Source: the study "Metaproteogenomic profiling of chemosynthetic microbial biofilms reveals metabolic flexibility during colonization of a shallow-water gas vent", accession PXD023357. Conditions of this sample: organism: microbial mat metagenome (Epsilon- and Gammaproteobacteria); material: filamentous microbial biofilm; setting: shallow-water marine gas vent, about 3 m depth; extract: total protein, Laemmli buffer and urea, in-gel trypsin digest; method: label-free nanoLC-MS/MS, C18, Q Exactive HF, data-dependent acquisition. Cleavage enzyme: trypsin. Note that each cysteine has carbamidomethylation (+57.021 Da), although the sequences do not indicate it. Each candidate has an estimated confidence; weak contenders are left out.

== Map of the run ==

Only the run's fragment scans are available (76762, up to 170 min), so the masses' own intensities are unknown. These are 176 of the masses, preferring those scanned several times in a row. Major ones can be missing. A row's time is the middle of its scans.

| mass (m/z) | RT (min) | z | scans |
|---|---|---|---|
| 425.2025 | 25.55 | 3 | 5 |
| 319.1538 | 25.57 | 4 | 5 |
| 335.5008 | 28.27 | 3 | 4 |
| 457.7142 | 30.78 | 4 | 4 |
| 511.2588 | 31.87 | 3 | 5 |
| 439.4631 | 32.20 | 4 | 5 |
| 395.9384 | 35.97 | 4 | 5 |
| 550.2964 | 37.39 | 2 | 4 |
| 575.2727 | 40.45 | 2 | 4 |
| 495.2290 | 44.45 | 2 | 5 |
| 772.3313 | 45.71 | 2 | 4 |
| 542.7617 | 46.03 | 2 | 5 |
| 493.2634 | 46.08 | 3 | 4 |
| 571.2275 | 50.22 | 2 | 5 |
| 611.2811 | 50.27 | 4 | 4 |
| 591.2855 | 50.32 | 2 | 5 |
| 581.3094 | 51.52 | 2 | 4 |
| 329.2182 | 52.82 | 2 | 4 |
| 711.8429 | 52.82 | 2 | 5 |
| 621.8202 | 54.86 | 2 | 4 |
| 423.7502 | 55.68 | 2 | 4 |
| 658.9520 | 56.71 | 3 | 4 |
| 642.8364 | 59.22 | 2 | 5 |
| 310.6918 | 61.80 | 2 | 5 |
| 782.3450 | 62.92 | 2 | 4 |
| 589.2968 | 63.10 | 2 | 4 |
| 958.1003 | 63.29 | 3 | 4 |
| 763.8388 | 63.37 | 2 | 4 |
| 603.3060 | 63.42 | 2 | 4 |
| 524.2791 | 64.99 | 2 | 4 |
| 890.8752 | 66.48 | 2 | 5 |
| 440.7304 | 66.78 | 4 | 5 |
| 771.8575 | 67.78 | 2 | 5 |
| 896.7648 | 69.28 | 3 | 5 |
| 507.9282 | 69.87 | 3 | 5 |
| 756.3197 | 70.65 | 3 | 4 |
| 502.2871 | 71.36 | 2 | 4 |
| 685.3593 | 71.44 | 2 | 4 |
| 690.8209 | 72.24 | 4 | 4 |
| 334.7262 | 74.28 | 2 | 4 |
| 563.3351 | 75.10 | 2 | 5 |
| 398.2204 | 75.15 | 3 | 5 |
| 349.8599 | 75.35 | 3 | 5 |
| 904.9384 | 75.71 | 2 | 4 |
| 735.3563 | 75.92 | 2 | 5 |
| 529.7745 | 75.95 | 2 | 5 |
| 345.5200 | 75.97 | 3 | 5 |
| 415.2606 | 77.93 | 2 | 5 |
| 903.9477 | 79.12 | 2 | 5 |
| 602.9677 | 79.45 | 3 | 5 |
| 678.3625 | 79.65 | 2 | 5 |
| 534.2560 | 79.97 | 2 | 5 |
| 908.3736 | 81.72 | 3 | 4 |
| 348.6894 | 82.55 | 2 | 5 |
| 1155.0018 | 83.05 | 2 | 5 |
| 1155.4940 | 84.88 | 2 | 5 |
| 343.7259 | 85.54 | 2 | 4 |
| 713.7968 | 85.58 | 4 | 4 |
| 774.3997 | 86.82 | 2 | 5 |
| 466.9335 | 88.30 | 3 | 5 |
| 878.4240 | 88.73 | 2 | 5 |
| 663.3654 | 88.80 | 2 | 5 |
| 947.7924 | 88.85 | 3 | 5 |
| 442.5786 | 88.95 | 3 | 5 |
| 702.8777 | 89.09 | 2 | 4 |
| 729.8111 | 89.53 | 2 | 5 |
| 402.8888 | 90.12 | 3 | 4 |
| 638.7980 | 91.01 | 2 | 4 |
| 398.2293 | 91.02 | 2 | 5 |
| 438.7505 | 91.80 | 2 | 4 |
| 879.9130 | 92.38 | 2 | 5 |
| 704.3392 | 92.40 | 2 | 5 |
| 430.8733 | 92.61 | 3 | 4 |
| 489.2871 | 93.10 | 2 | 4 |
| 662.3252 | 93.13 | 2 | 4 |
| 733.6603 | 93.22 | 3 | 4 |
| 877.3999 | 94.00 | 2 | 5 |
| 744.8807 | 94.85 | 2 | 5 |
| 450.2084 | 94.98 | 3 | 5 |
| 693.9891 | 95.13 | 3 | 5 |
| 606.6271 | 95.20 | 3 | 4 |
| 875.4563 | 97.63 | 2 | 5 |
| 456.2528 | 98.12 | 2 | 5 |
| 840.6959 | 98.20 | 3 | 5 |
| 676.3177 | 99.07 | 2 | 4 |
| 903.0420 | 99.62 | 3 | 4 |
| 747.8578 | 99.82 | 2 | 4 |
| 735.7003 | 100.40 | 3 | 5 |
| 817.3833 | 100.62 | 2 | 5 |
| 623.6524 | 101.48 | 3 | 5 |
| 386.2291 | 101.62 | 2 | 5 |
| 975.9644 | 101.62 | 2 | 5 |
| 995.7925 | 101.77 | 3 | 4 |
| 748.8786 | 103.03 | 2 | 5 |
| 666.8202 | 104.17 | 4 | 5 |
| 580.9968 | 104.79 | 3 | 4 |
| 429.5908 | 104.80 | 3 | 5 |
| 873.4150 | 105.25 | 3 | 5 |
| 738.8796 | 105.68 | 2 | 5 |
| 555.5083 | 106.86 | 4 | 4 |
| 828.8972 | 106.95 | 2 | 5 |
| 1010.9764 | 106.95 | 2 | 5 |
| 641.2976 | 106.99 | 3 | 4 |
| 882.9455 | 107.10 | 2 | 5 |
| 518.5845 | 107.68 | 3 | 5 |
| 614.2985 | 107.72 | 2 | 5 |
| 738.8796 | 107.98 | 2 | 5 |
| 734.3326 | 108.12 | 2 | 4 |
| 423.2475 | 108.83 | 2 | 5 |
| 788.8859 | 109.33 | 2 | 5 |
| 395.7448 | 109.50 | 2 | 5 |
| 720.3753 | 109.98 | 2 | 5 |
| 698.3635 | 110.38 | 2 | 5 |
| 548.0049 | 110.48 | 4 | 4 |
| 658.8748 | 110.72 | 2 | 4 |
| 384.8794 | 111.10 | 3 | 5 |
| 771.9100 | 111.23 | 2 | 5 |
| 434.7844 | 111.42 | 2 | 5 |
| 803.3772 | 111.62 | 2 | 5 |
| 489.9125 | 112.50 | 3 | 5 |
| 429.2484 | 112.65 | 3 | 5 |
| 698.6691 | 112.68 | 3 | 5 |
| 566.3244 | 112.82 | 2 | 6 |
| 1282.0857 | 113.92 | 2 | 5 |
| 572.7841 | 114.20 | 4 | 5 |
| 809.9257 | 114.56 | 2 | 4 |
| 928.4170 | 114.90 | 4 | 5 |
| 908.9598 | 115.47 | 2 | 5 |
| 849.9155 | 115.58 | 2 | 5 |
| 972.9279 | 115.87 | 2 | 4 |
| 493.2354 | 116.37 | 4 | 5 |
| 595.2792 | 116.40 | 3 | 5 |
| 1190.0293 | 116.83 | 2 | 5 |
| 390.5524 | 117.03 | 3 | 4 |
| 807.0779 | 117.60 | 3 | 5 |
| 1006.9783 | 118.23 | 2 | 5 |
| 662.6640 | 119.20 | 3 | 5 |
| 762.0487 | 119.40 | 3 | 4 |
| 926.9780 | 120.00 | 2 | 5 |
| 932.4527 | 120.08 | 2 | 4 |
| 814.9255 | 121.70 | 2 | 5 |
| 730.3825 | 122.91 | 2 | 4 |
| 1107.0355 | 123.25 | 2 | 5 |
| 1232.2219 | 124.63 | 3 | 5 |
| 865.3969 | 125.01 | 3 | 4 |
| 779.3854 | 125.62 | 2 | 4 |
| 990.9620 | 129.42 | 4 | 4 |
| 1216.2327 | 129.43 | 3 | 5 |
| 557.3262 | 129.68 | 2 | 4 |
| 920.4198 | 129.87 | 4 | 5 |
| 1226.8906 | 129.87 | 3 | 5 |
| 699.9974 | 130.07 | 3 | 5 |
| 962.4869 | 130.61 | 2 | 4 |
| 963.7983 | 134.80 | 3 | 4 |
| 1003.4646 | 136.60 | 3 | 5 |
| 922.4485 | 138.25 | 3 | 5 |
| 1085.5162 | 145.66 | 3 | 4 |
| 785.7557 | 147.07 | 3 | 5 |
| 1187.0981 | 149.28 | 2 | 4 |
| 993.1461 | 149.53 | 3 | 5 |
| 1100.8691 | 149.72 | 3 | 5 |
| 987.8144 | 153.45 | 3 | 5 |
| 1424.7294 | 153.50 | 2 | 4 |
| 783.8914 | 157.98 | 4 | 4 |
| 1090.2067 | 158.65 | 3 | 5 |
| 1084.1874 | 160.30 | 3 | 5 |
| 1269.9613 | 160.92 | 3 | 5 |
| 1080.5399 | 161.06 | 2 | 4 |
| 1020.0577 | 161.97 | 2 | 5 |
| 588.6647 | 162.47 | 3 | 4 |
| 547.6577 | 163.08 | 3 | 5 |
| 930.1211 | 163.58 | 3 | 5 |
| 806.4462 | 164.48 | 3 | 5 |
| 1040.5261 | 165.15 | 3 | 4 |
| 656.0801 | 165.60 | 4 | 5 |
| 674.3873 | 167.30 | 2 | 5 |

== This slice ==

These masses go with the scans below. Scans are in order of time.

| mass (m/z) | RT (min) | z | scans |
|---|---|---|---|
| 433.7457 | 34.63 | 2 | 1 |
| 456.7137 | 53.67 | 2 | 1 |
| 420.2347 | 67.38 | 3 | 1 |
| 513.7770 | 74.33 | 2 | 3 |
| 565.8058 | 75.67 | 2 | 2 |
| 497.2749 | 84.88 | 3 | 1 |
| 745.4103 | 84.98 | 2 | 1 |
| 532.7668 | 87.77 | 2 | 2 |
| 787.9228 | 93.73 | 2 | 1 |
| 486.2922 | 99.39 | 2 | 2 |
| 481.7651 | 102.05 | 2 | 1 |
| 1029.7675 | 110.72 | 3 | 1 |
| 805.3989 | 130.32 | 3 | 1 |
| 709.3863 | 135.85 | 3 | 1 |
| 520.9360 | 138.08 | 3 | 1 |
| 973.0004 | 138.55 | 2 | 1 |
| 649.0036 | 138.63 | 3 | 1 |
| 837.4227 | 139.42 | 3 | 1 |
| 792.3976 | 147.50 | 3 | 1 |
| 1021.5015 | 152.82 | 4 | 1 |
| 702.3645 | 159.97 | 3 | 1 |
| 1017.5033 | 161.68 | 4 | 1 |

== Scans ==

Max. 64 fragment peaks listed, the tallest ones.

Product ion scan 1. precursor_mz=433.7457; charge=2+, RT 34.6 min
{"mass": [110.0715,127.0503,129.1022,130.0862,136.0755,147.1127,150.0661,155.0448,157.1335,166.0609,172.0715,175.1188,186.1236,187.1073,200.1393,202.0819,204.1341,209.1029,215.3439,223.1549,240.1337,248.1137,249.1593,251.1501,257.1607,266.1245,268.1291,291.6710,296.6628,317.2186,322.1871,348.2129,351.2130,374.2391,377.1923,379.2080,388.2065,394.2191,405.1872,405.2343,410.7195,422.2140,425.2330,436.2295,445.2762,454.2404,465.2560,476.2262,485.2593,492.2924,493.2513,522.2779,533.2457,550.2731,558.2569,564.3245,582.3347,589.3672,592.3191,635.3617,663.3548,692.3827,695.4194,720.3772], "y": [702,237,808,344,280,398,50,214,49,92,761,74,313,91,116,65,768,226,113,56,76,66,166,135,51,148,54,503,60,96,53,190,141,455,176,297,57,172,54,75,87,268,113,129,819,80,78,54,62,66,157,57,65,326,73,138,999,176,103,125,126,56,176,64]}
Peak assignments: 582.3347 (y6); 445.2762 (y5); 129.1022 (y1-H2O); 204.1341 (y2); 172.0715 (b2); 110.0715 (Imm-H); 291.6710 (y6++); 374.2391 (y4); 147.1127 (y1); 130.0862 (y1-NH3); 550.2731 (b6); 186.1236 (y2-H2O); 379.2080 (internal-IHAG); 422.2140 (b4); 209.1029 (internal-HA); 155.0448 (b2-NH3); 348.2129 (y7++); 695.4194 (y7); 394.2191 (a4); 493.2513 (b5); 266.1245 (internal-HAG); 251.1501 (internal-IH); 436.2295 (internal-NIHA); 663.3548 (b7); 635.3617 (a7); 425.2330 (precursor-NH3++); 317.2186 (y3); 187.1073 (y2-NH3); 465.2560 (a5); 405.2343 (y8++); 533.2457 (b6-NH3); 720.3772 (b8); 522.2779 (a6); 223.1549 (internal-IH-CO); 692.3827 (a8); 405.1872 (b4-NH3); 268.1291 (b3-NH3); 476.2262 (b5-NH3); 322.1871 (internal-IHA); 257.1607 (a3)
Suggested sequence: GNIHAGIGK [0.99]

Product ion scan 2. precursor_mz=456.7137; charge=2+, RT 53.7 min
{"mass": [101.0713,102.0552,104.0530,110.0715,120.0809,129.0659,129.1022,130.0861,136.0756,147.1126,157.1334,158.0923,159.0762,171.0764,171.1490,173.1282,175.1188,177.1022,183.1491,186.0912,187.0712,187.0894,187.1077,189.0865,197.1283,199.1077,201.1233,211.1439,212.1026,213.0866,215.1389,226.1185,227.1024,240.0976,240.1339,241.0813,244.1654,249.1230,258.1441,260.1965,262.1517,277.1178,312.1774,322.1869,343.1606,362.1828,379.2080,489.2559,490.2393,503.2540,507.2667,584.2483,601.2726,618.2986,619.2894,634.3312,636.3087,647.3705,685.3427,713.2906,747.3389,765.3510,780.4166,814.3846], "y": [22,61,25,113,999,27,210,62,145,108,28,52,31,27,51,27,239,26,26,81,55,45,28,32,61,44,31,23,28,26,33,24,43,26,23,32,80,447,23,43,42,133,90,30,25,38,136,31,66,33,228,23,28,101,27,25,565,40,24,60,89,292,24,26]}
Peak assignments: 120.0809 (Imm-F); 636.3087 (y5); 249.1230 (a2); 765.3510 (y6); 175.1188 (y1); 507.2667 (y4); 379.2080 (y3); 277.1178 (b2); 618.2986 (y5-H2O); 747.3389 (y6-H2O); 490.2393 (y4-NH3); 102.0552 (Imm-E); 158.0923 (y1-NH3); 362.1828 (y3-NH3); 489.2559 (y4-H2O); 322.1869 (y2); 101.0713 (Imm-Q)
Suggested sequence: FEEQGFR [0.98]

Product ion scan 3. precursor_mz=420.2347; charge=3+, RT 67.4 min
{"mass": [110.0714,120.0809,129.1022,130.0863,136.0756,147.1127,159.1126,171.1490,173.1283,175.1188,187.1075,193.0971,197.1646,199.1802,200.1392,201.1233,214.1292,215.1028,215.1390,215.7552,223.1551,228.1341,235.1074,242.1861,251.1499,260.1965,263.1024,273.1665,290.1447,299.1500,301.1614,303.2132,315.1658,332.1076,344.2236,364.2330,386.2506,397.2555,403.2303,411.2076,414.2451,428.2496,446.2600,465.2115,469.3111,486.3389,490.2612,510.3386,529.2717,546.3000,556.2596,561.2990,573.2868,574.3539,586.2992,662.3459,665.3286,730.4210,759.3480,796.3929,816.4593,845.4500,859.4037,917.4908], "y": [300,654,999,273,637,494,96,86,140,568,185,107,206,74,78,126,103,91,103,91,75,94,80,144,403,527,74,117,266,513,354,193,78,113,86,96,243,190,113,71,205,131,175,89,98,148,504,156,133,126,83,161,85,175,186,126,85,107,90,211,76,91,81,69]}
Peak assignments: 129.1022 (y1-H2O); 136.0756 (Imm-Y); 260.1965 (y2); 147.1127 (y1); 301.1614 (b3); 110.0714 (Imm-H); 130.0863 (y1-NH3); 386.2506 (a4); 414.2451 (b4); 397.2555 (y3); 586.2992 (b6); 510.3386 (y4); 242.1861 (y2-H2O); 529.2717 (b5); 273.1665 (a3); 730.4210 (y6); 214.1292 (b2); 364.2330 (internal-LHL); 845.4500 (y7)
Suggested sequence: RGSIN[Deamidated]GYLHLK [0.99]

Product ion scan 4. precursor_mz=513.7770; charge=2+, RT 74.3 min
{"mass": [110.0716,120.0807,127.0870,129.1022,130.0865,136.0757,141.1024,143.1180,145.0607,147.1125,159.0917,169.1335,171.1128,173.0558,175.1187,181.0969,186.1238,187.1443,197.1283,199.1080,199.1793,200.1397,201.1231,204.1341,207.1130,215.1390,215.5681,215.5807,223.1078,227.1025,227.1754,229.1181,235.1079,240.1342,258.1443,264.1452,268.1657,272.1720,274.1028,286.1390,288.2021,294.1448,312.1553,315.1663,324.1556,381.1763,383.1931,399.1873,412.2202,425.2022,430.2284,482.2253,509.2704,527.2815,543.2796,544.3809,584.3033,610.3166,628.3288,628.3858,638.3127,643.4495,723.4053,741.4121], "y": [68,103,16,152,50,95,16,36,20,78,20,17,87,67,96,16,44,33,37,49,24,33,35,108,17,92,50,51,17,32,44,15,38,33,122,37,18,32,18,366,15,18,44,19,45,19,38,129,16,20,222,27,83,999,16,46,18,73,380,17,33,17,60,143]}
Peak assignments: 527.2815 (y5); 628.3288 (y6); 286.1390 (b3); 430.2284 (y4); 129.1022 (y1-H2O); 741.4121 (y7); 258.1443 (a3); 204.1341 (y2); 215.1390 (internal-LT); 171.1128 (internal-GI); 509.2704 (y5-H2O); 147.1125 (y1); 610.3166 (y6-H2O); 173.0558 (b2); 723.4053 (y7-H2O); 130.0865 (y1-NH3); 199.1080 (internal-TP); 324.1556 (internal-PPE); 227.1754 (internal-IL); 186.1238 (y2-H2O); 197.1283 (internal-LT-H2O); 264.1452 (y5++); 143.1180 (internal-GI-CO); 187.1443 (internal-LT-CO); 227.1025 (internal-PE); 199.1793 (internal-IL-CO); 145.0607 (a2); 425.2022 (internal-TPPE); 381.1763 (internal-PPEG); 315.1663 (y3-H2O); 181.0969 (internal-TP-H2O); 412.2202 (y4-H2O)
Suggested sequence: DGILTPPEGK [0.99]

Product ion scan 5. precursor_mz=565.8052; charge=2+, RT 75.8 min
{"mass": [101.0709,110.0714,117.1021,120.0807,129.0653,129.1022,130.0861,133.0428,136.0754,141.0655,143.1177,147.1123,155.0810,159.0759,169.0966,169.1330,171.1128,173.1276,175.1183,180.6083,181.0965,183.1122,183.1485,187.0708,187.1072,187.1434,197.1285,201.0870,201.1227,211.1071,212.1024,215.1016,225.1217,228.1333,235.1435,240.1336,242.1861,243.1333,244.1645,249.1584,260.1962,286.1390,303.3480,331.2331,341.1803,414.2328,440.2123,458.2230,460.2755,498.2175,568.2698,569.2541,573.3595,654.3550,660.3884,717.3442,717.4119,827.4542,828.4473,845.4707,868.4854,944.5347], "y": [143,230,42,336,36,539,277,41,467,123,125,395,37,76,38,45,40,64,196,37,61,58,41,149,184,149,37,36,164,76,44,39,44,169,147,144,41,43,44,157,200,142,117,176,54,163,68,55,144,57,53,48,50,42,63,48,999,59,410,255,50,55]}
Peak assignments: 717.4119 (y7); 129.1022 (y1-H2O); 828.4473 (y8-NH3); 147.1123 (y1); 130.0861 (y1-NH3); 845.4707 (y8); 260.1962 (y2); 187.1072 (internal-DV-CO); 331.2331 (y3); 228.1333 (internal-VQ); 201.1227 (internal-SL); 414.2328 (y8-H2O++); 187.0708 (b2); 460.2755 (y4); 101.0709 (Imm-Q); 286.1390 (b3); 159.0759 (a2); 173.1276 (internal-SL-CO); 660.3884 (y6); 827.4542 (y8-H2O); 183.1122 (internal-SL-H2O); 944.5347 (y9); 573.3595 (y5); 225.1217 (internal-LE-H2O); 243.1333 (internal-LE); 242.1861 (y2-H2O); 215.1016 (internal-DV); 201.0870 (internal-EA)
Suggested sequence: ADVQGSLEAIK [0.99]

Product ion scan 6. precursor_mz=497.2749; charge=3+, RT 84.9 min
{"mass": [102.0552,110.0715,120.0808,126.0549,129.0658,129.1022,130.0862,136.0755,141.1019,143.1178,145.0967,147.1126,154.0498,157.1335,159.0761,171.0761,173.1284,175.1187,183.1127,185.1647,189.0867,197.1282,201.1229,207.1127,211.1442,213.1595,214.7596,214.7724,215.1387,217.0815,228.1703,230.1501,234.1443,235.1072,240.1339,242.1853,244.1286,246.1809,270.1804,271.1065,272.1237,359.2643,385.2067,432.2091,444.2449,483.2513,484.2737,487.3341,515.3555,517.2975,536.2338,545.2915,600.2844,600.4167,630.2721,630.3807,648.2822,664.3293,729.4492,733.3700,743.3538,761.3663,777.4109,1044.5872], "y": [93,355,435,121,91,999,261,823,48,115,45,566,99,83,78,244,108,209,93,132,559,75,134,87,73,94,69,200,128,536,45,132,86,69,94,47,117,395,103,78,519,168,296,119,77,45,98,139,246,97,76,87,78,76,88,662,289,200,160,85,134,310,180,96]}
Peak assignments: 129.1022 (y1-H2O); 630.3807 (y6); 147.1126 (y1); 189.0867 (a2); 217.0815 (b2); 272.1237 (internal-VDG); 246.1809 (y2); 761.3663 (b7); 385.2067 (internal-LVDG); 648.2822 (b6); 130.0862 (y1-NH3); 515.3555 (y5); 359.2643 (y3); 729.4492 (y7); 743.3538 (b7-H2O); 432.2091 (internal-DTKS); 270.1804 (internal-GVI); 1044.5872 (y10); 630.2721 (b6-H2O); 733.3700 (a7); 444.2449 (internal-KSDL); 228.1703 (y2-H2O)
Suggested sequence: TDTKSDLVDGVIVK [0.99]

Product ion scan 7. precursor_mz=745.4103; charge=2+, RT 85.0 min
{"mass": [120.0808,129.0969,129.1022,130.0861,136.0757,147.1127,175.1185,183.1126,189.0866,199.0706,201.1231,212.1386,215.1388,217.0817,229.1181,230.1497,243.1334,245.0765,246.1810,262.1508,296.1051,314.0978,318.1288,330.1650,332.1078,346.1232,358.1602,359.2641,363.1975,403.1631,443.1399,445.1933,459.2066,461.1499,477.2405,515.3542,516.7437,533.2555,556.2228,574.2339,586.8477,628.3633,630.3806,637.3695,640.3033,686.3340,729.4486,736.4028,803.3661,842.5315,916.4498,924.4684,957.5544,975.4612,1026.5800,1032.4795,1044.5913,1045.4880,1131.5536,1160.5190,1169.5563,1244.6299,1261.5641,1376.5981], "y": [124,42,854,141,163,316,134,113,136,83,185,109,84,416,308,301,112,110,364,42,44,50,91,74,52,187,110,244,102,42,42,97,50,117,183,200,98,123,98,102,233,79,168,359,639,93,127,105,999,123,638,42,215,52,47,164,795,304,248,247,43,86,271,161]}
The same neutral mass as scan 6, at another charge and at about the same time. Recurring here: scan 6's b2, y1, y2, y3, y5, y6, y7 and y10.
Peak assignments: 129.1022 (y1-H2O); 1044.5913 (y10); 217.0817 (b2); 246.1810 (y2); 637.3695 (y12++); 147.1127 (y1); 230.1497 (internal-TK); 1131.5536 (b11); 359.2641 (y3); 586.8477 (y11++); 957.5544 (y9); 515.3542 (y5); 630.3806 (y6); 1032.4795 (b10); 130.0861 (y1-NH3); 189.0866 (a2); 729.4486 (y7); 533.2555 (b5); 842.5315 (y8); 212.1386 (internal-TK-H2O); 736.4028 (precursor-H2O++); 516.7437 (b10++); 318.1288 (b3); 1244.6299 (b12); 199.0706 (b2-H2O); 628.3633 (y12-H2O++); 975.4612 (b9); 1026.5800 (y10-H2O)
Suggested sequence: TDTKSDLVDGVIVK [0.99]
Probable co-eluting peptide: LDTDELYYNTSR/2 at m/z 745.35, with 175.1185 (y1); 229.1181 (b2); 262.1508 (y2); 330.1650 (b3); 363.1975 (y3); 445.1933 (b4); 477.2405 (y4); 574.2339 (b5); 640.3033 (y5); 803.3661 (y6); 916.4498 (y7); 1045.4880 (y8); 1160.5190 (y9); 1261.5641 (y10); 1376.5981 (y11)

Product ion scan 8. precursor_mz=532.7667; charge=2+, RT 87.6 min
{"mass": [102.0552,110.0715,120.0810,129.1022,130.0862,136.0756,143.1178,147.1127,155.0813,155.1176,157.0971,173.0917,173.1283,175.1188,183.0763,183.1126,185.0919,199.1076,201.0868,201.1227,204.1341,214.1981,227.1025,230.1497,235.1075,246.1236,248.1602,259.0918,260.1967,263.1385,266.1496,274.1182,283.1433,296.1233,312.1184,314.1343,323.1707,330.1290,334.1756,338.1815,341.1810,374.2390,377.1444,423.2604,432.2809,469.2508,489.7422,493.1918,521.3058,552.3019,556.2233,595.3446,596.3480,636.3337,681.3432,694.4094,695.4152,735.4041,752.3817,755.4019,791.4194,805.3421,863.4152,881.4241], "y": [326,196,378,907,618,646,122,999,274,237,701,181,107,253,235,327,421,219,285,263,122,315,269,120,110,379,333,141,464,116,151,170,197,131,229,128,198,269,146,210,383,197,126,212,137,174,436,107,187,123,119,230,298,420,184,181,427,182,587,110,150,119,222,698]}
Peak assignments: 147.1127 (y1); 129.1022 (y1-H2O); 130.0862 (y1-NH3); 260.1967 (y2); 636.3337 (y5); 120.0810 (Imm-F); 102.0552 (a1); 201.0868 (b2); 330.1290 (b3); 183.0763 (b2-H2O); 312.1184 (b3-H2O); 374.2390 (y3); 521.3058 (y4); 735.4041 (y6); 173.0917 (a2); 377.1444 (internal-DFN); 805.3421 (b7)
Suggested sequence: EAEVDFNLK [0.99]

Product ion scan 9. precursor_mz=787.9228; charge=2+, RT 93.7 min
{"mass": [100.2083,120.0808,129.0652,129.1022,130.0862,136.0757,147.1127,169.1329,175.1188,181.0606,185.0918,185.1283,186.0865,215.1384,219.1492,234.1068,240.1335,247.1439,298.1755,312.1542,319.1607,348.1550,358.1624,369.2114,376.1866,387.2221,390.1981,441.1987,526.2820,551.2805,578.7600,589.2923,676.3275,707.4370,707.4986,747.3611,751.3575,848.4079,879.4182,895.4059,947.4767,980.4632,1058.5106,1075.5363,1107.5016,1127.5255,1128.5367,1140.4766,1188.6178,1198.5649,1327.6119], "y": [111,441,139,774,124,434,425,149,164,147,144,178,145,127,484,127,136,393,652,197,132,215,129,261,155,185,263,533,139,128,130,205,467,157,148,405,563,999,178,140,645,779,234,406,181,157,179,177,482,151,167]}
Peak assignments: 848.4079 (y9); 129.1022 (y1-H2O); 298.1755 (b3-H2O); 947.4767 (y10); 1188.6178 (y12); 676.3275 (y7); 147.1127 (y1); 1075.5363 (y11); 747.3611 (y8); 390.1981 (y4); 369.2114 (b4-H2O); 1058.5106 (y11-NH3); 589.2923 (y6); 387.2221 (b4); 185.1283 (internal-LA); 185.0918 (b2-H2O); 319.1607 (y3); 215.1384 (internal-TL); 130.0862 (y1-NH3)
Suggested sequence: TTLALQVTASAQADGK [0.99]

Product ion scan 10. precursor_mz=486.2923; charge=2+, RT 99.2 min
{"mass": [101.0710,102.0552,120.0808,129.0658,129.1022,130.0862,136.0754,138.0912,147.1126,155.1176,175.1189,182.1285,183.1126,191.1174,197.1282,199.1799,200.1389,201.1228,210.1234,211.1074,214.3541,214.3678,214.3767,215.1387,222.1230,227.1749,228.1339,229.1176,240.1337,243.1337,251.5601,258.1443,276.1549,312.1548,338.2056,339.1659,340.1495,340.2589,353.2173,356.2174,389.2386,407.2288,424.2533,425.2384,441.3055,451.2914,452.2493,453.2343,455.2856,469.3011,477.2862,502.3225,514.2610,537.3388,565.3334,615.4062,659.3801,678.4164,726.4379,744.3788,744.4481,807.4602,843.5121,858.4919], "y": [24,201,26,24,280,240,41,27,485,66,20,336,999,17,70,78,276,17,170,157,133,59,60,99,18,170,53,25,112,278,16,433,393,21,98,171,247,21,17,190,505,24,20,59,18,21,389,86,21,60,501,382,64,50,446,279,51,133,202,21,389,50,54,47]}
Peak assignments: 389.2386 (y3); 477.2862 (precursor-H2O++); 147.1126 (y1); 565.3334 (b5-H2O); 258.1443 (y2-H2O); 276.1549 (y2); 452.2493 (b4-H2O); 744.4481 (y6); 502.3225 (y4); 129.1022 (y1-H2O); 615.4062 (y5); 243.1337 (internal-EI); 200.1389 (a2); 340.1495 (b3-NH3); 130.0862 (y1-NH3); 726.4379 (y6-H2O); 102.0552 (Imm-E); 356.2174 (internal-EIL); 339.1659 (b3-H2O); 210.1234 (b2-H2O); 227.1749 (internal-IL); 211.1074 (b2-NH3); 678.4164 (b6-H2O); 215.1387 (internal-EI-CO); 338.2056 (internal-EIL-H2O); 453.2343 (b4-NH3); 199.1799 (internal-IL-CO); 469.3011 (internal-EILL); 843.5121 (y7); 228.1339 (b2); 807.4602 (b7-H2O); 229.1176 (internal-VE); 101.0710 (a1); 340.2589 (internal-ILL); 455.2856 (internal-VEIL); 201.1228 (internal-VE-CO)
Suggested sequence: QVEILLEK [0.99]

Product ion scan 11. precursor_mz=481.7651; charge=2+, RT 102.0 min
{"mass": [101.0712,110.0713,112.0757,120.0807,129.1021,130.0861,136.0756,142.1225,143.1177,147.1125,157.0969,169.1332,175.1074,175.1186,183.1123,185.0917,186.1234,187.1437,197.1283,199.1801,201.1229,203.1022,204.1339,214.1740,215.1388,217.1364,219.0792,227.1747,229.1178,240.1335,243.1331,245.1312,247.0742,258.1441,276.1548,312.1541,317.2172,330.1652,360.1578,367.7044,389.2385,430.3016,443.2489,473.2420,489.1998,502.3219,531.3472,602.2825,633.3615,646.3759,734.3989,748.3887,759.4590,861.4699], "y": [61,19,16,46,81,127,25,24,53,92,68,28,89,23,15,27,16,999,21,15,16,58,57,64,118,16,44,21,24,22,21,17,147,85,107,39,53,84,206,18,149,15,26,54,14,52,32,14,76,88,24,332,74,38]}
Peak assignments: 187.1437 (a2); 748.3887 (y6); 360.1578 (internal-LDM); 389.2385 (y3); 247.0742 (internal-DM); 130.0861 (y1-NH3); 215.1388 (b2); 276.1548 (y2); 147.1125 (y1); 258.1441 (y2-H2O); 330.1652 (b3); 129.1021 (y1-H2O); 633.3615 (y5); 473.2420 (internal-LDMI); 502.3219 (y4); 219.0792 (internal-DM-CO); 312.1541 (b3-H2O); 861.4699 (y7); 229.1178 (internal-LD); 227.1747 (internal-IL); 243.1331 (internal-LE); 197.1283 (b2-H2O); 245.1312 (internal-MI); 201.1229 (internal-LD-CO); 217.1364 (internal-MI-CO); 199.1801 (internal-IL-CO)
Suggested sequence: TLDMILEK [0.99]

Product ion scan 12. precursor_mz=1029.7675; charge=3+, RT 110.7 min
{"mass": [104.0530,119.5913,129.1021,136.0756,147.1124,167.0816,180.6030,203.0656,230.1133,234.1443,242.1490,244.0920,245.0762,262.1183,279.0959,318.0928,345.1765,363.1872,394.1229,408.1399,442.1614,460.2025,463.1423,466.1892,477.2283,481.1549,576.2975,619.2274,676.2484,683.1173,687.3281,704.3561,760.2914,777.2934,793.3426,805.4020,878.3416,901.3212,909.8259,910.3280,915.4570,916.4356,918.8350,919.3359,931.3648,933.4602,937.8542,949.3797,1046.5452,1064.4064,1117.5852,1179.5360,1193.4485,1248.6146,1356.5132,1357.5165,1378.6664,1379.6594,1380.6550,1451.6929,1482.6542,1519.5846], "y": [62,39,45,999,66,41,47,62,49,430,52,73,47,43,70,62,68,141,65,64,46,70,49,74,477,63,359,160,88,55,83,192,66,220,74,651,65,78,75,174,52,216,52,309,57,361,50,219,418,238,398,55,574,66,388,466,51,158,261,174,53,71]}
Peak assignments: 136.0756 (Imm-Y); 805.4020 (y7); 477.2283 (y4); 234.1443 (y2); 1046.5452 (y9); 1117.5852 (y10); 933.4602 (y8); 576.2975 (y5); 777.2934 (b7); 916.4356 (y8-NH3); 704.3561 (y6); 619.2274 (b5); 363.1872 (y3); 676.2484 (b6); 687.3281 (y6-NH3); 244.0920 (internal-NE); 279.0959 (internal-YD); 460.2025 (y4-NH3); 345.1765 (y3-H2O); 147.1124 (y1); 394.1229 (internal-YDD); 408.1399 (internal-DEY); 481.1549 (internal-YDDS); 104.0530 (Imm-M); 318.0928 (internal-DDS); 203.0656 (internal-DS); 242.1490 (internal-LQ); 915.4570 (y8-H2O); 230.1133 (y4-H2O++); 245.0762 (internal-DE); 442.1614 (internal-YYD); 129.1021 (y1-H2O)
Suggested sequence: HGTCYGTSADEYYDDSM[Oxidation]ALQTQVNESK isolated at M+1 [0.90]

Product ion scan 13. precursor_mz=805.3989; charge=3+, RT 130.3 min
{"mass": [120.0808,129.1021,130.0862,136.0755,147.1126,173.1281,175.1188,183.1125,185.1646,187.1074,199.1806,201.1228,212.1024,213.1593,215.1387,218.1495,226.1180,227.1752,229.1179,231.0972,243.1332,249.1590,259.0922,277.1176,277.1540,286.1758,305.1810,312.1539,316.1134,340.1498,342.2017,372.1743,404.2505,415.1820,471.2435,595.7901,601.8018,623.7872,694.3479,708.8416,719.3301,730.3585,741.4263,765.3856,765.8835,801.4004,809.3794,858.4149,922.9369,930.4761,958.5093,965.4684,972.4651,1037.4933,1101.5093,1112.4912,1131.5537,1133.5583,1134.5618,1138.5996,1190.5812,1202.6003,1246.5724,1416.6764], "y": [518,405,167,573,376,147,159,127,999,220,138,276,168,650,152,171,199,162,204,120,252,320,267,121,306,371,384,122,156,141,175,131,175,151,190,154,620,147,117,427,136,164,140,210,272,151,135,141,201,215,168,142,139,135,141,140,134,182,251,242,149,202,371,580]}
Peak assignments: 185.1646 (a2); 213.1593 (b2); 1416.6764 (y13); 708.8416 (y13++); 129.1021 (y1-H2O); 305.1810 (y3); 147.1126 (y1); 1246.5724 (y11); 201.1228 (y2-NH3); 765.8835 (y14++ 13C); 259.0922 (internal-EE); 243.1332 (internal-LE); 187.1074 (internal-VS); 765.3856 (y14++); 229.1179 (internal-EV); 922.9369 (y17++); 471.2435 (b4); 342.2017 (b3); 404.2505 (y4); 218.1495 (y2); 130.0862 (y1-NH3); 316.1134 (internal-EDA); 215.1387 (internal-LE-CO); 415.1820 (internal-VEDA); 623.7872 (y11++); 1101.5093 (y20++); 858.4149 (y16++); 741.4263 (y7); 972.4651 (y18++); 1131.5537 (y10); 372.1743 (internal-LEE); 231.0972 (internal-TE)
Suggested sequence: VLEEVEDAIGLDCTEHSLVSAK [0.50]; VLEEVEDAIGIDCTEHSLVSAK [0.50]
The I/L forms fit the peaks equally well.

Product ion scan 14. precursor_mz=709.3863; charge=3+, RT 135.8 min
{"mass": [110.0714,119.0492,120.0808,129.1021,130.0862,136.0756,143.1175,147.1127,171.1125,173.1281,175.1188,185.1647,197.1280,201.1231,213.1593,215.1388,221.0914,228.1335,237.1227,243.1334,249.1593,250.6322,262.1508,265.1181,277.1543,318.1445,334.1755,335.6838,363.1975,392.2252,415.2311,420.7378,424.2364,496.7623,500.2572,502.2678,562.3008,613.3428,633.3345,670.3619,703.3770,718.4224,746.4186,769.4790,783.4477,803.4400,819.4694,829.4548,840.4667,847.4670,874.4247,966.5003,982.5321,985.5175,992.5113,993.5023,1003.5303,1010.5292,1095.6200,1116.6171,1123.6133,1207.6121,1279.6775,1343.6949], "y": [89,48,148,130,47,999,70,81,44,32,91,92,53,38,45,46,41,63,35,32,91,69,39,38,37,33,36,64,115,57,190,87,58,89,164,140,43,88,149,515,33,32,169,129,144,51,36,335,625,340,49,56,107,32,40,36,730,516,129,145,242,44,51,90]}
Peak assignments: 136.0756 (Imm-Y); 1003.5303 (y9); 840.4667 (y8); 1010.5292 (b8); 670.3619 (y6); 847.4670 (b7); 829.4548 (b7-H2O); 1123.6133 (b9); 415.2311 (b7-H2O++); 746.4186 (b6); 500.2572 (y4); 633.3345 (b5); 1116.6171 (y10); 783.4477 (y7); 502.2678 (y9++); 1095.6200 (a9); 363.1975 (y3); 982.5321 (a8); 249.1593 (internal-YI-CO); 175.1188 (y1); 1343.6949 (b11); 496.7623 (b8-H2O++); 110.0714 (Imm-H); 613.3428 (y5); 420.7378 (y8++); 143.1175 (internal-GI-CO); 250.6322 (y4++); 335.6838 (y6++); 228.1335 (internal-GIG); 424.2364 (b7++); 392.2252 (y7++); 197.1280 (internal-LT-H2O); 1279.6775 (y11); 215.1388 (internal-LT); 171.1125 (internal-GI); 562.3008 (b4); 221.0914 (internal-YG); 992.5113 (b8-H2O); 262.1508 (y2); 265.1181 (internal-TY); 277.1543 (internal-YI); 993.5023 (b8-NH3); 819.4694 (a7); 334.1755 (internal-IYG); 237.1227 (internal-TY-CO); 703.3770 (precursor-H2O+++); 718.4224 (a6); 985.5175 (y17++); 243.1334 (internal-IE)
Suggested sequence: RIEYALTYIYGIGLHTSR [0.99]

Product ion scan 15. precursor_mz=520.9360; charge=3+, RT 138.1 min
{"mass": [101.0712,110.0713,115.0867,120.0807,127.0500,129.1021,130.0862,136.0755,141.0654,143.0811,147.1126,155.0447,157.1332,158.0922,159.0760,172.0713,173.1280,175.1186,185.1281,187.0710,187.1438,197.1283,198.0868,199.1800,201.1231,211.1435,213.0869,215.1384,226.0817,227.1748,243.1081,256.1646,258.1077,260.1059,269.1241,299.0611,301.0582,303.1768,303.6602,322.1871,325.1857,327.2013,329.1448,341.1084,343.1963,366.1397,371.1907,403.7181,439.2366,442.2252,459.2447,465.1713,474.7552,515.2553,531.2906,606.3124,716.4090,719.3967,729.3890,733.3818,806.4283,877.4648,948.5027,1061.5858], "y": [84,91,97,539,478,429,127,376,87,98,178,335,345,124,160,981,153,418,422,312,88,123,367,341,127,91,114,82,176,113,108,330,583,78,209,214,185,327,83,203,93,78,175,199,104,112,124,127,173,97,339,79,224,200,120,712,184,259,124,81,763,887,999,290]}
Peak assignments: 948.5027 (y8); 172.0713 (b2); 877.4648 (y7); 806.4283 (y6); 606.3124 (y4); 258.1077 (internal-ADA); 120.0807 (Imm-F); 185.1281 (internal-AL); 175.1186 (y1); 157.1332 (internal-AL-CO); 459.2447 (y3); 155.0447 (b2-NH3); 256.1646 (internal-AAL); 187.0710 (internal-AD); 1061.5858 (y9); 719.3967 (y5); 474.7552 (y8++); 322.1871 (y2); 515.2553 (precursor-NH3+++); 341.1084 (b4-NH3); 226.0817 (b3-NH3); 329.1448 (internal-ADAA); 439.2366 (y7++); 159.0760 (internal-AS); 173.1280 (internal-SI-CO); 201.1231 (internal-SI); 403.7181 (y6++); 371.1907 (internal-DAAL); 158.0922 (y1-NH3); 243.1081 (b3); 343.1963 (internal-LAAS); 143.0811 (internal-AA); 115.0867 (internal-AA-CO); 110.0713 (Imm-H); 141.0654 (internal-AS-H2O); 303.6602 (y4++); 327.2013 (internal-AALA)
Suggested sequence: GNADAALAASIFHFR [0.99]

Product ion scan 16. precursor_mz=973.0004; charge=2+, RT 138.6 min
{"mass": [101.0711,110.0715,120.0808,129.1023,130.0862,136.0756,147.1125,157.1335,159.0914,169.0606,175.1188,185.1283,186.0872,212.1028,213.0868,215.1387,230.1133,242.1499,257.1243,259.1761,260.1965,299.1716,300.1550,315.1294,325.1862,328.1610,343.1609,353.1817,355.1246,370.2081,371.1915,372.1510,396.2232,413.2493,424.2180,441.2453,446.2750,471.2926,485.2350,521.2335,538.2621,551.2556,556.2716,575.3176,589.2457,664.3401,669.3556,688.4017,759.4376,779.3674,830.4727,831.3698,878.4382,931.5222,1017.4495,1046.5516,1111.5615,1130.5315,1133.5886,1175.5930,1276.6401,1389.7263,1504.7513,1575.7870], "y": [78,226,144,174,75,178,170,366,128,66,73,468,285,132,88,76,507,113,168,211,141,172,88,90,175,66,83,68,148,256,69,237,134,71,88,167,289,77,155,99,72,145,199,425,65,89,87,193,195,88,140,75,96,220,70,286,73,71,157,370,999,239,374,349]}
Peak assignments: 1276.6401 (y11); 185.1283 (b2); 575.3176 (y4); 1504.7513 (y13); 1175.5930 (y10); 157.1335 (a2); 1575.7870 (y14); 446.2750 (y3); 1046.5516 (y9); 186.0872 (internal-GQ); 370.2081 (b4); 1389.7263 (y12); 372.1510 (internal-GQAD); 931.5222 (y8); 556.2716 (b6); 759.4376 (y6); 688.4017 (y5); 129.1023 (y1-H2O); 299.1716 (internal-LGQ); 147.1125 (y1); 257.1243 (internal-GQA); 441.2453 (b5); 260.1965 (y2); 830.4727 (y7); 159.0914 (Imm-W); 242.1499 (b3); 315.1294 (internal-QAD); 300.1550 (internal-ADI); 424.2180 (b5-NH3); 669.3556 (b7); 101.0711 (Imm-Q); 215.1387 (internal-IT); 130.0862 (y1-NH3); 538.2621 (b6-H2O); 413.2493 (a5); 353.1817 (b4-NH3)
Suggested sequence: ALGQADITEDTAAIEWIK [0.99]

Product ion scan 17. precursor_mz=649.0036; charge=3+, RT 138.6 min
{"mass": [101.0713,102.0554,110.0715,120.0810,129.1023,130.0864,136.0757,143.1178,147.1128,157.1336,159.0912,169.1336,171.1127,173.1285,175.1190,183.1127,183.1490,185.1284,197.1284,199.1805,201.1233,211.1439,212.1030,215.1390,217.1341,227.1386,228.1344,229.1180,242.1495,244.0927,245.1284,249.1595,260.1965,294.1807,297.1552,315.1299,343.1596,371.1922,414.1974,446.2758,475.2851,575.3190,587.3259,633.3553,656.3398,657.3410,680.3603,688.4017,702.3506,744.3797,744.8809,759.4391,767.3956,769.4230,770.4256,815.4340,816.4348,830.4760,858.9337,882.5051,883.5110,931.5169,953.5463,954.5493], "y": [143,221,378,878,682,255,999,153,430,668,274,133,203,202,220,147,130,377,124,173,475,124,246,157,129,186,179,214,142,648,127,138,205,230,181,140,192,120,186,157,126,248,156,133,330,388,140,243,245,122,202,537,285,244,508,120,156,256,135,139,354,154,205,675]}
Same neutral mass as scan 16, in a different charge state and at about the same time. Shared peaks include that scan's y1, y2, y3, y4, y5, y6, y7 and y8.
Peak assignments: 129.1023 (y1-H2O); 157.1336 (a2); 759.4391 (y6); 147.1128 (y1); 185.1284 (b2); 159.0912 (Imm-W); 830.4760 (y7); 130.0864 (y1-NH3); 575.3190 (y4); 688.4017 (y5); 102.0554 (Imm-E); 260.1965 (y2); 446.2758 (y3); 931.5169 (y8); 101.0713 (Imm-Q); 242.1495 (b3); 315.1299 (internal-QAD)
Suggested sequence: ALGQADITEDTAAIEWIK [0.99]

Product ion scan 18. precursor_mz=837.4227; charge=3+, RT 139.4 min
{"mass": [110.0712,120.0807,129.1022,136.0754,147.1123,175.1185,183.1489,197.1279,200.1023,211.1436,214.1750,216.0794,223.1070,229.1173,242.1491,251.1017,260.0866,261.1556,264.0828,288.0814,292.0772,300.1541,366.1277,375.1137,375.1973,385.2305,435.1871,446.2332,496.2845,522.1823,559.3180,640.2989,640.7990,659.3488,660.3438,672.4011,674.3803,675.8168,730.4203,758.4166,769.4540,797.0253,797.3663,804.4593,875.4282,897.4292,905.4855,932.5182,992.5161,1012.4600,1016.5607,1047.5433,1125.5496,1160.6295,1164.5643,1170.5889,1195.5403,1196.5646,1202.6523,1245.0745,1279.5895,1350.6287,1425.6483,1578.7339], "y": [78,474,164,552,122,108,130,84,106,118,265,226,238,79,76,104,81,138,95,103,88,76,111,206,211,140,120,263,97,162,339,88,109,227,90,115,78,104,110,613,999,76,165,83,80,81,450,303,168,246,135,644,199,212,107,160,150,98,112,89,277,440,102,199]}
Peak assignments: 769.4540 (y8); 1047.5433 (y10); 758.4166 (b6); 136.0754 (Imm-Y); 120.0807 (Imm-F); 905.4855 (b7); 1350.6287 (b12); 559.3180 (y6); 932.5182 (y9); 1279.5895 (b11); 446.2332 (y5); 659.3488 (b5); 1160.6295 (y11); 375.1973 (y4); 375.1137 (internal-SGDD); 1125.5496 (b20++); 1578.7339 (b14); 992.5161 (b8); 129.1022 (y1-H2O); 385.2305 (y8++); 261.1556 (y3); 183.1489 (internal-PI-CO); 147.1123 (y1); 211.1436 (internal-PI); 672.4011 (y7); 730.4203 (a6); 640.7990 (b11++ 13C); 1164.5643 (b10); 675.8168 (b12++); 288.0814 (internal-GDD); 496.2845 (b4); 640.2989 (b11++); 260.0866 (internal-SGD); 229.1173 (internal-ID); 300.1541 (internal-DAI)
Suggested sequence: RPD[Methyl]LYVFSGDDAIDYPILANGGK [0.65]; R[Methyl]PDLYVFSGDDAIDYPILANGGK [0.25]
The fragments leave the site open.

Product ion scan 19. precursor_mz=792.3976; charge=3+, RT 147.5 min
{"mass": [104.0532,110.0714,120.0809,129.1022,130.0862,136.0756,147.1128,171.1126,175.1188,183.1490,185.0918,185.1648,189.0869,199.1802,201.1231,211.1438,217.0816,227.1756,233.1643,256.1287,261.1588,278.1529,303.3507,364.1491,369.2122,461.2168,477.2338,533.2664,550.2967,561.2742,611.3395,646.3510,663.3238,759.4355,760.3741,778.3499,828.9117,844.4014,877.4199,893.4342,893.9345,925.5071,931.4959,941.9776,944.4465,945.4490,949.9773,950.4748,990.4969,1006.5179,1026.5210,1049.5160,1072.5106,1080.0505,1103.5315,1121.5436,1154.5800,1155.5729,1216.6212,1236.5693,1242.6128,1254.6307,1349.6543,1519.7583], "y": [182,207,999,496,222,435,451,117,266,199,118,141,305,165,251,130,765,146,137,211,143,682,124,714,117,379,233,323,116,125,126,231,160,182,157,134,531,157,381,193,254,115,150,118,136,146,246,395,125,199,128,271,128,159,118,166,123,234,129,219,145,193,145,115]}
Peak assignments: 120.0809 (Imm-F); 217.0816 (b2); 364.1491 (b3); 278.1529 (y2); 828.9117 (y14++); 129.1022 (y1-H2O); 147.1128 (y1); 950.4748 (y16++ 13C); 877.4199 (y7); 189.0869 (a2); 1049.5160 (b18++); 893.9345 (y15++ 13C); 949.9773 (y16++); 477.2338 (b4); 130.0862 (y1-NH3); 1236.5693 (y10); 110.0714 (Imm-H); 1006.5179 (y17++); 893.4342 (y15++); 1254.6307 (b11); 104.0532 (Imm-M); 1121.5436 (y9); 199.1802 (internal-LL-CO); 663.3238 (y5); 1080.0505 (y18++); 227.1756 (internal-LL); 1349.6543 (y11); 261.1588 (internal-FL); 233.1643 (internal-FL-CO); 778.3499 (y6); 1026.5210 (b9); 990.4969 (y8); 561.2742 (y9++); 1103.5315 (y9-H2O); 171.1126 (internal-GL); 1519.7583 (y13)
Suggested sequence: SEFLLEHGLIDMIVDRNDMK [0.99]

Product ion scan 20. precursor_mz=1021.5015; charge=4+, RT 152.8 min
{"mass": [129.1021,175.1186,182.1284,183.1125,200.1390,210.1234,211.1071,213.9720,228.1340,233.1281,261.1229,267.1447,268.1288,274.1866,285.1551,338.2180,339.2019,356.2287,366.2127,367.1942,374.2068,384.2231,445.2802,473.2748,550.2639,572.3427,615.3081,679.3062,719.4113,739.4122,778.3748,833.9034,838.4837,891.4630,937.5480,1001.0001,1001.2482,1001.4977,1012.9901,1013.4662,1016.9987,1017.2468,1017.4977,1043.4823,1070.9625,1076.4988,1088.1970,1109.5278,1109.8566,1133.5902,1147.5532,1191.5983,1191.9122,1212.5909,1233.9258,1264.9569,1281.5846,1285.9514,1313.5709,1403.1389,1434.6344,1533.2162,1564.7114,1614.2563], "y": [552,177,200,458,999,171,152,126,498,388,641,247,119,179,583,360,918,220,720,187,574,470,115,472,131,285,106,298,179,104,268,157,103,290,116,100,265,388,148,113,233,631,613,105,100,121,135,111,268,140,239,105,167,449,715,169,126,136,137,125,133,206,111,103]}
Peak assignments: 200.1390 (a2); 366.2127 (b4-H2O); 1233.9258 (y30+++); 261.1229 (internal-PY); 1017.2468 (precursor-NH3++++); 1017.4977 (precursor-NH3++++ 13C); 285.1551 (b3); 374.2068 (internal-PYI); 228.1340 (b2); 473.2748 (internal-VPYI); 384.2231 (b4); 233.1281 (internal-PY-CO); 679.3062 (y5); 891.4630 (y7); 572.3427 (internal-PYIVV); 778.3748 (y6); 1109.8566 (y27+++ 13C); 267.1447 (b3-H2O); 1016.9987 (precursor-H2O++++); 356.2287 (a4); 367.1942 (b4-NH3); 274.1866 (y2); 719.4113 (internal-PYIVVF); 175.1186 (y1); 210.1234 (b2-H2O); 833.9034 (y13++); 211.1071 (b2-NH3); 1133.5902 (y9); 1313.5709 (y21++); 1285.9514 (y32+++); 1434.6344 (y23++); 550.2639 (y4); 1076.4988 (y26+++); 268.1288 (b3-NH3); 937.5480 (b9-H2O); 1564.7114 (y25++); 1109.5278 (y27+++); 615.3081 (y5-CH4SO); 1043.4823 (y25+++); 739.4122 (b7-H2O); 838.4837 (b8-H2O); 1614.2563 (y26++); 1070.9625 (y17++)
Suggested sequence: QVGVPYIVVFLNKEDQLDDEDKEEM[Oxidation]LELVEM[Oxidation]EVR [0.99]

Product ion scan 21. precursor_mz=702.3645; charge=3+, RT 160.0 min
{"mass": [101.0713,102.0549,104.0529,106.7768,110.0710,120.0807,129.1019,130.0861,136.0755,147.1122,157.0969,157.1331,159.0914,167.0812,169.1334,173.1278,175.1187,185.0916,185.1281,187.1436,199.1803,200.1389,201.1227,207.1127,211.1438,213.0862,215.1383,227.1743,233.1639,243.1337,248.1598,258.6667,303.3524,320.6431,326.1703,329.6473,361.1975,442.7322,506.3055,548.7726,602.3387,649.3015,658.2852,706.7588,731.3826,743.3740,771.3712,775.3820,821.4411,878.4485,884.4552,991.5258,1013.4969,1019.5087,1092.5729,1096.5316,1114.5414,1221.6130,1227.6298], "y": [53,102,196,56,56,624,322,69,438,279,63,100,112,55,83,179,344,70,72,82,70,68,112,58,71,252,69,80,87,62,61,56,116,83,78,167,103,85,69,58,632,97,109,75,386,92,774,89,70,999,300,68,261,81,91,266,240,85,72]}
Peak assignments: 878.4485 (y7); 771.3712 (b7); 602.3387 (y5); 120.0807 (Imm-F); 731.3826 (y6); 175.1187 (y1); 884.4552 (b8); 1096.5316 (b10-H2O); 1013.4969 (b9); 1114.5414 (b10); 173.1278 (internal-SL-CO); 329.6473 (b6++); 159.0914 (Imm-W); 201.1227 (internal-SL); 658.2852 (b6); 361.1975 (y2); 102.0549 (Imm-E); 157.1331 (internal-AI-CO); 743.3740 (b13-H2O++); 1092.5729 (y9); 442.7322 (b8++); 1221.6130 (y10); 320.6431 (b6-H2O++); 187.1436 (internal-TL-CO); 227.1743 (internal-LI); 185.1281 (internal-AI); 1227.6298 (b11); 199.1803 (internal-LI-CO); 215.1383 (internal-TL); 991.5258 (y8); 243.1337 (internal-IE); 548.7726 (b10-H2O++)
Suggested sequence: DRANNSLIETLFEGAIWR [0.99]

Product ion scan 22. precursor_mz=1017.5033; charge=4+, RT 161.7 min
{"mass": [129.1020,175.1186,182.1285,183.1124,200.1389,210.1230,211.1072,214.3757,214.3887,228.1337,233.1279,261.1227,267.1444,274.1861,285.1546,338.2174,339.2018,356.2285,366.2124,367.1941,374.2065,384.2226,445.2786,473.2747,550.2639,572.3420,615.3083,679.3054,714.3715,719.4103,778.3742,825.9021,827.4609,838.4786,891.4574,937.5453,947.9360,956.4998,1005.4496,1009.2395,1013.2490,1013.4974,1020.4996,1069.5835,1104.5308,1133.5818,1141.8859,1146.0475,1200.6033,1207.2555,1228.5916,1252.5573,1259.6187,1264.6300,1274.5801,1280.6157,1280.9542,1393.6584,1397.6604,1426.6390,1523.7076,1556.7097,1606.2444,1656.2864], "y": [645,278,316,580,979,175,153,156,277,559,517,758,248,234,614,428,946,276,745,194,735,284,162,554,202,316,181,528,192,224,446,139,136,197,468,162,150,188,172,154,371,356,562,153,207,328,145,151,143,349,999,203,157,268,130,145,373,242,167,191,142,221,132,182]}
Compared with scan 20, the neutral mass is about 15.99 Da lighter. Shared peaks include that scan's b4, y1, y2, y4, y5, y6, y7 and y9. Shifted by that mass, divided by the ion's charge: scan 20's y13++ to 825.9021, y23++ to 1426.6390, y25++ to 1556.7097, y26++ to 1606.2444, y30+++ to 1228.5916.
Peak assignments: 1228.5916 (y30+++); 200.1389 (a2); 261.1227 (internal-PY); 366.2124 (b4-H2O); 374.2065 (internal-PYI); 285.1546 (b3); 1020.4996 (y8); 228.1337 (b2); 473.2747 (internal-VPYI); 679.3054 (y5); 233.1279 (internal-PY-CO); 891.4574 (y7); 778.3742 (y6); 1280.9542 (y32+++ 13C); 1013.2490 (precursor-NH3++++); 1013.4974 (precursor-NH3++++ 13C); 1133.5818 (y9); 572.3420 (internal-PYIVV); 384.2226 (b4); 175.1186 (y1); 356.2285 (a4); 1264.6300 (y10); 267.1444 (b3-H2O); 1393.6584 (y11); 274.1861 (y2); 719.4103 (internal-PYIVVF); 1556.7097 (y25++); 550.2639 (y4); 838.4786 (b8-H2O); 367.1941 (b4-NH3); 714.3715 (y6-CH4SO); 1426.6390 (y23++); 956.4998 (y8-CH4SO); 615.3083 (y5-CH4SO); 210.1230 (b2-H2O); 1005.4496 (y16++); 937.5453 (b9-H2O); 1069.5835 (y9-CH4SO); 211.1072 (b2-NH3); 947.9360 (y15++); 1141.8859 (y28+++); 1280.6157 (y32+++); 825.9021 (y13++); 827.4609 (y7-CH4SO); 1606.2444 (y26++)
Suggested sequence: QVGVPYIVVFLNKEDQLDDEDKEEMLELVEM[Oxidation]EVR [0.99]

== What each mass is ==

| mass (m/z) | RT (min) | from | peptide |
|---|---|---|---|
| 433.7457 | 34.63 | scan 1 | GNIHAGIGK |
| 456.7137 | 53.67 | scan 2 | FEEQGFR |
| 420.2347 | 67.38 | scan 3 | RGSIN[Deamidated]GYLHLK |
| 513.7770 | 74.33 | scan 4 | DGILTPPEGK |
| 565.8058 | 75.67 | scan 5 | ADVQGSLEAIK |
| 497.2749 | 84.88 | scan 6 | TDTKSDLVDGVIVK |
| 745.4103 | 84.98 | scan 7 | TDTKSDLVDGVIVK |
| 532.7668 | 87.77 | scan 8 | EAEVDFNLK |
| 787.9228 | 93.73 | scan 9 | TTLALQVTASAQADGK |
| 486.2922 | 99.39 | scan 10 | QVEILLEK |
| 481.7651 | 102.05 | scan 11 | TLDMILEK |
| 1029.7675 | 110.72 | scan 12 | HGTCYGTSADEYYDDSM[Oxidation]ALQTQVNESK isolated at M+1 |
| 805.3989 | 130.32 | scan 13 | VLEEVEDAIGLDCTEHSLVSAK (I or L uncertain) |
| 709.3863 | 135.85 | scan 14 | RIEYALTYIYGIGLHTSR |
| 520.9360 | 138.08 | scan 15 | GNADAALAASIFHFR |
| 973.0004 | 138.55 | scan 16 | ALGQADITEDTAAIEWIK |
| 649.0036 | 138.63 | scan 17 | ALGQADITEDTAAIEWIK |
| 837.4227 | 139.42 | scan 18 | RPD[Methyl]LYVFSGDDAIDYPILANGGK (site uncertain) |
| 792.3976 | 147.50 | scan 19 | SEFLLEHGLIDMIVDRNDMK |
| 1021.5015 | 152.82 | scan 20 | QVGVPYIVVFLNKEDQLDDEDKEEM[Oxidation]LELVEM[Oxidation]EVR |
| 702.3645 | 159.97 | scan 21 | DRANNSLIETLFEGAIWR |
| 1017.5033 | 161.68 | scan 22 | QVGVPYIVVFLNKEDQLDDEDKEEMLELVEM[Oxidation]EVR |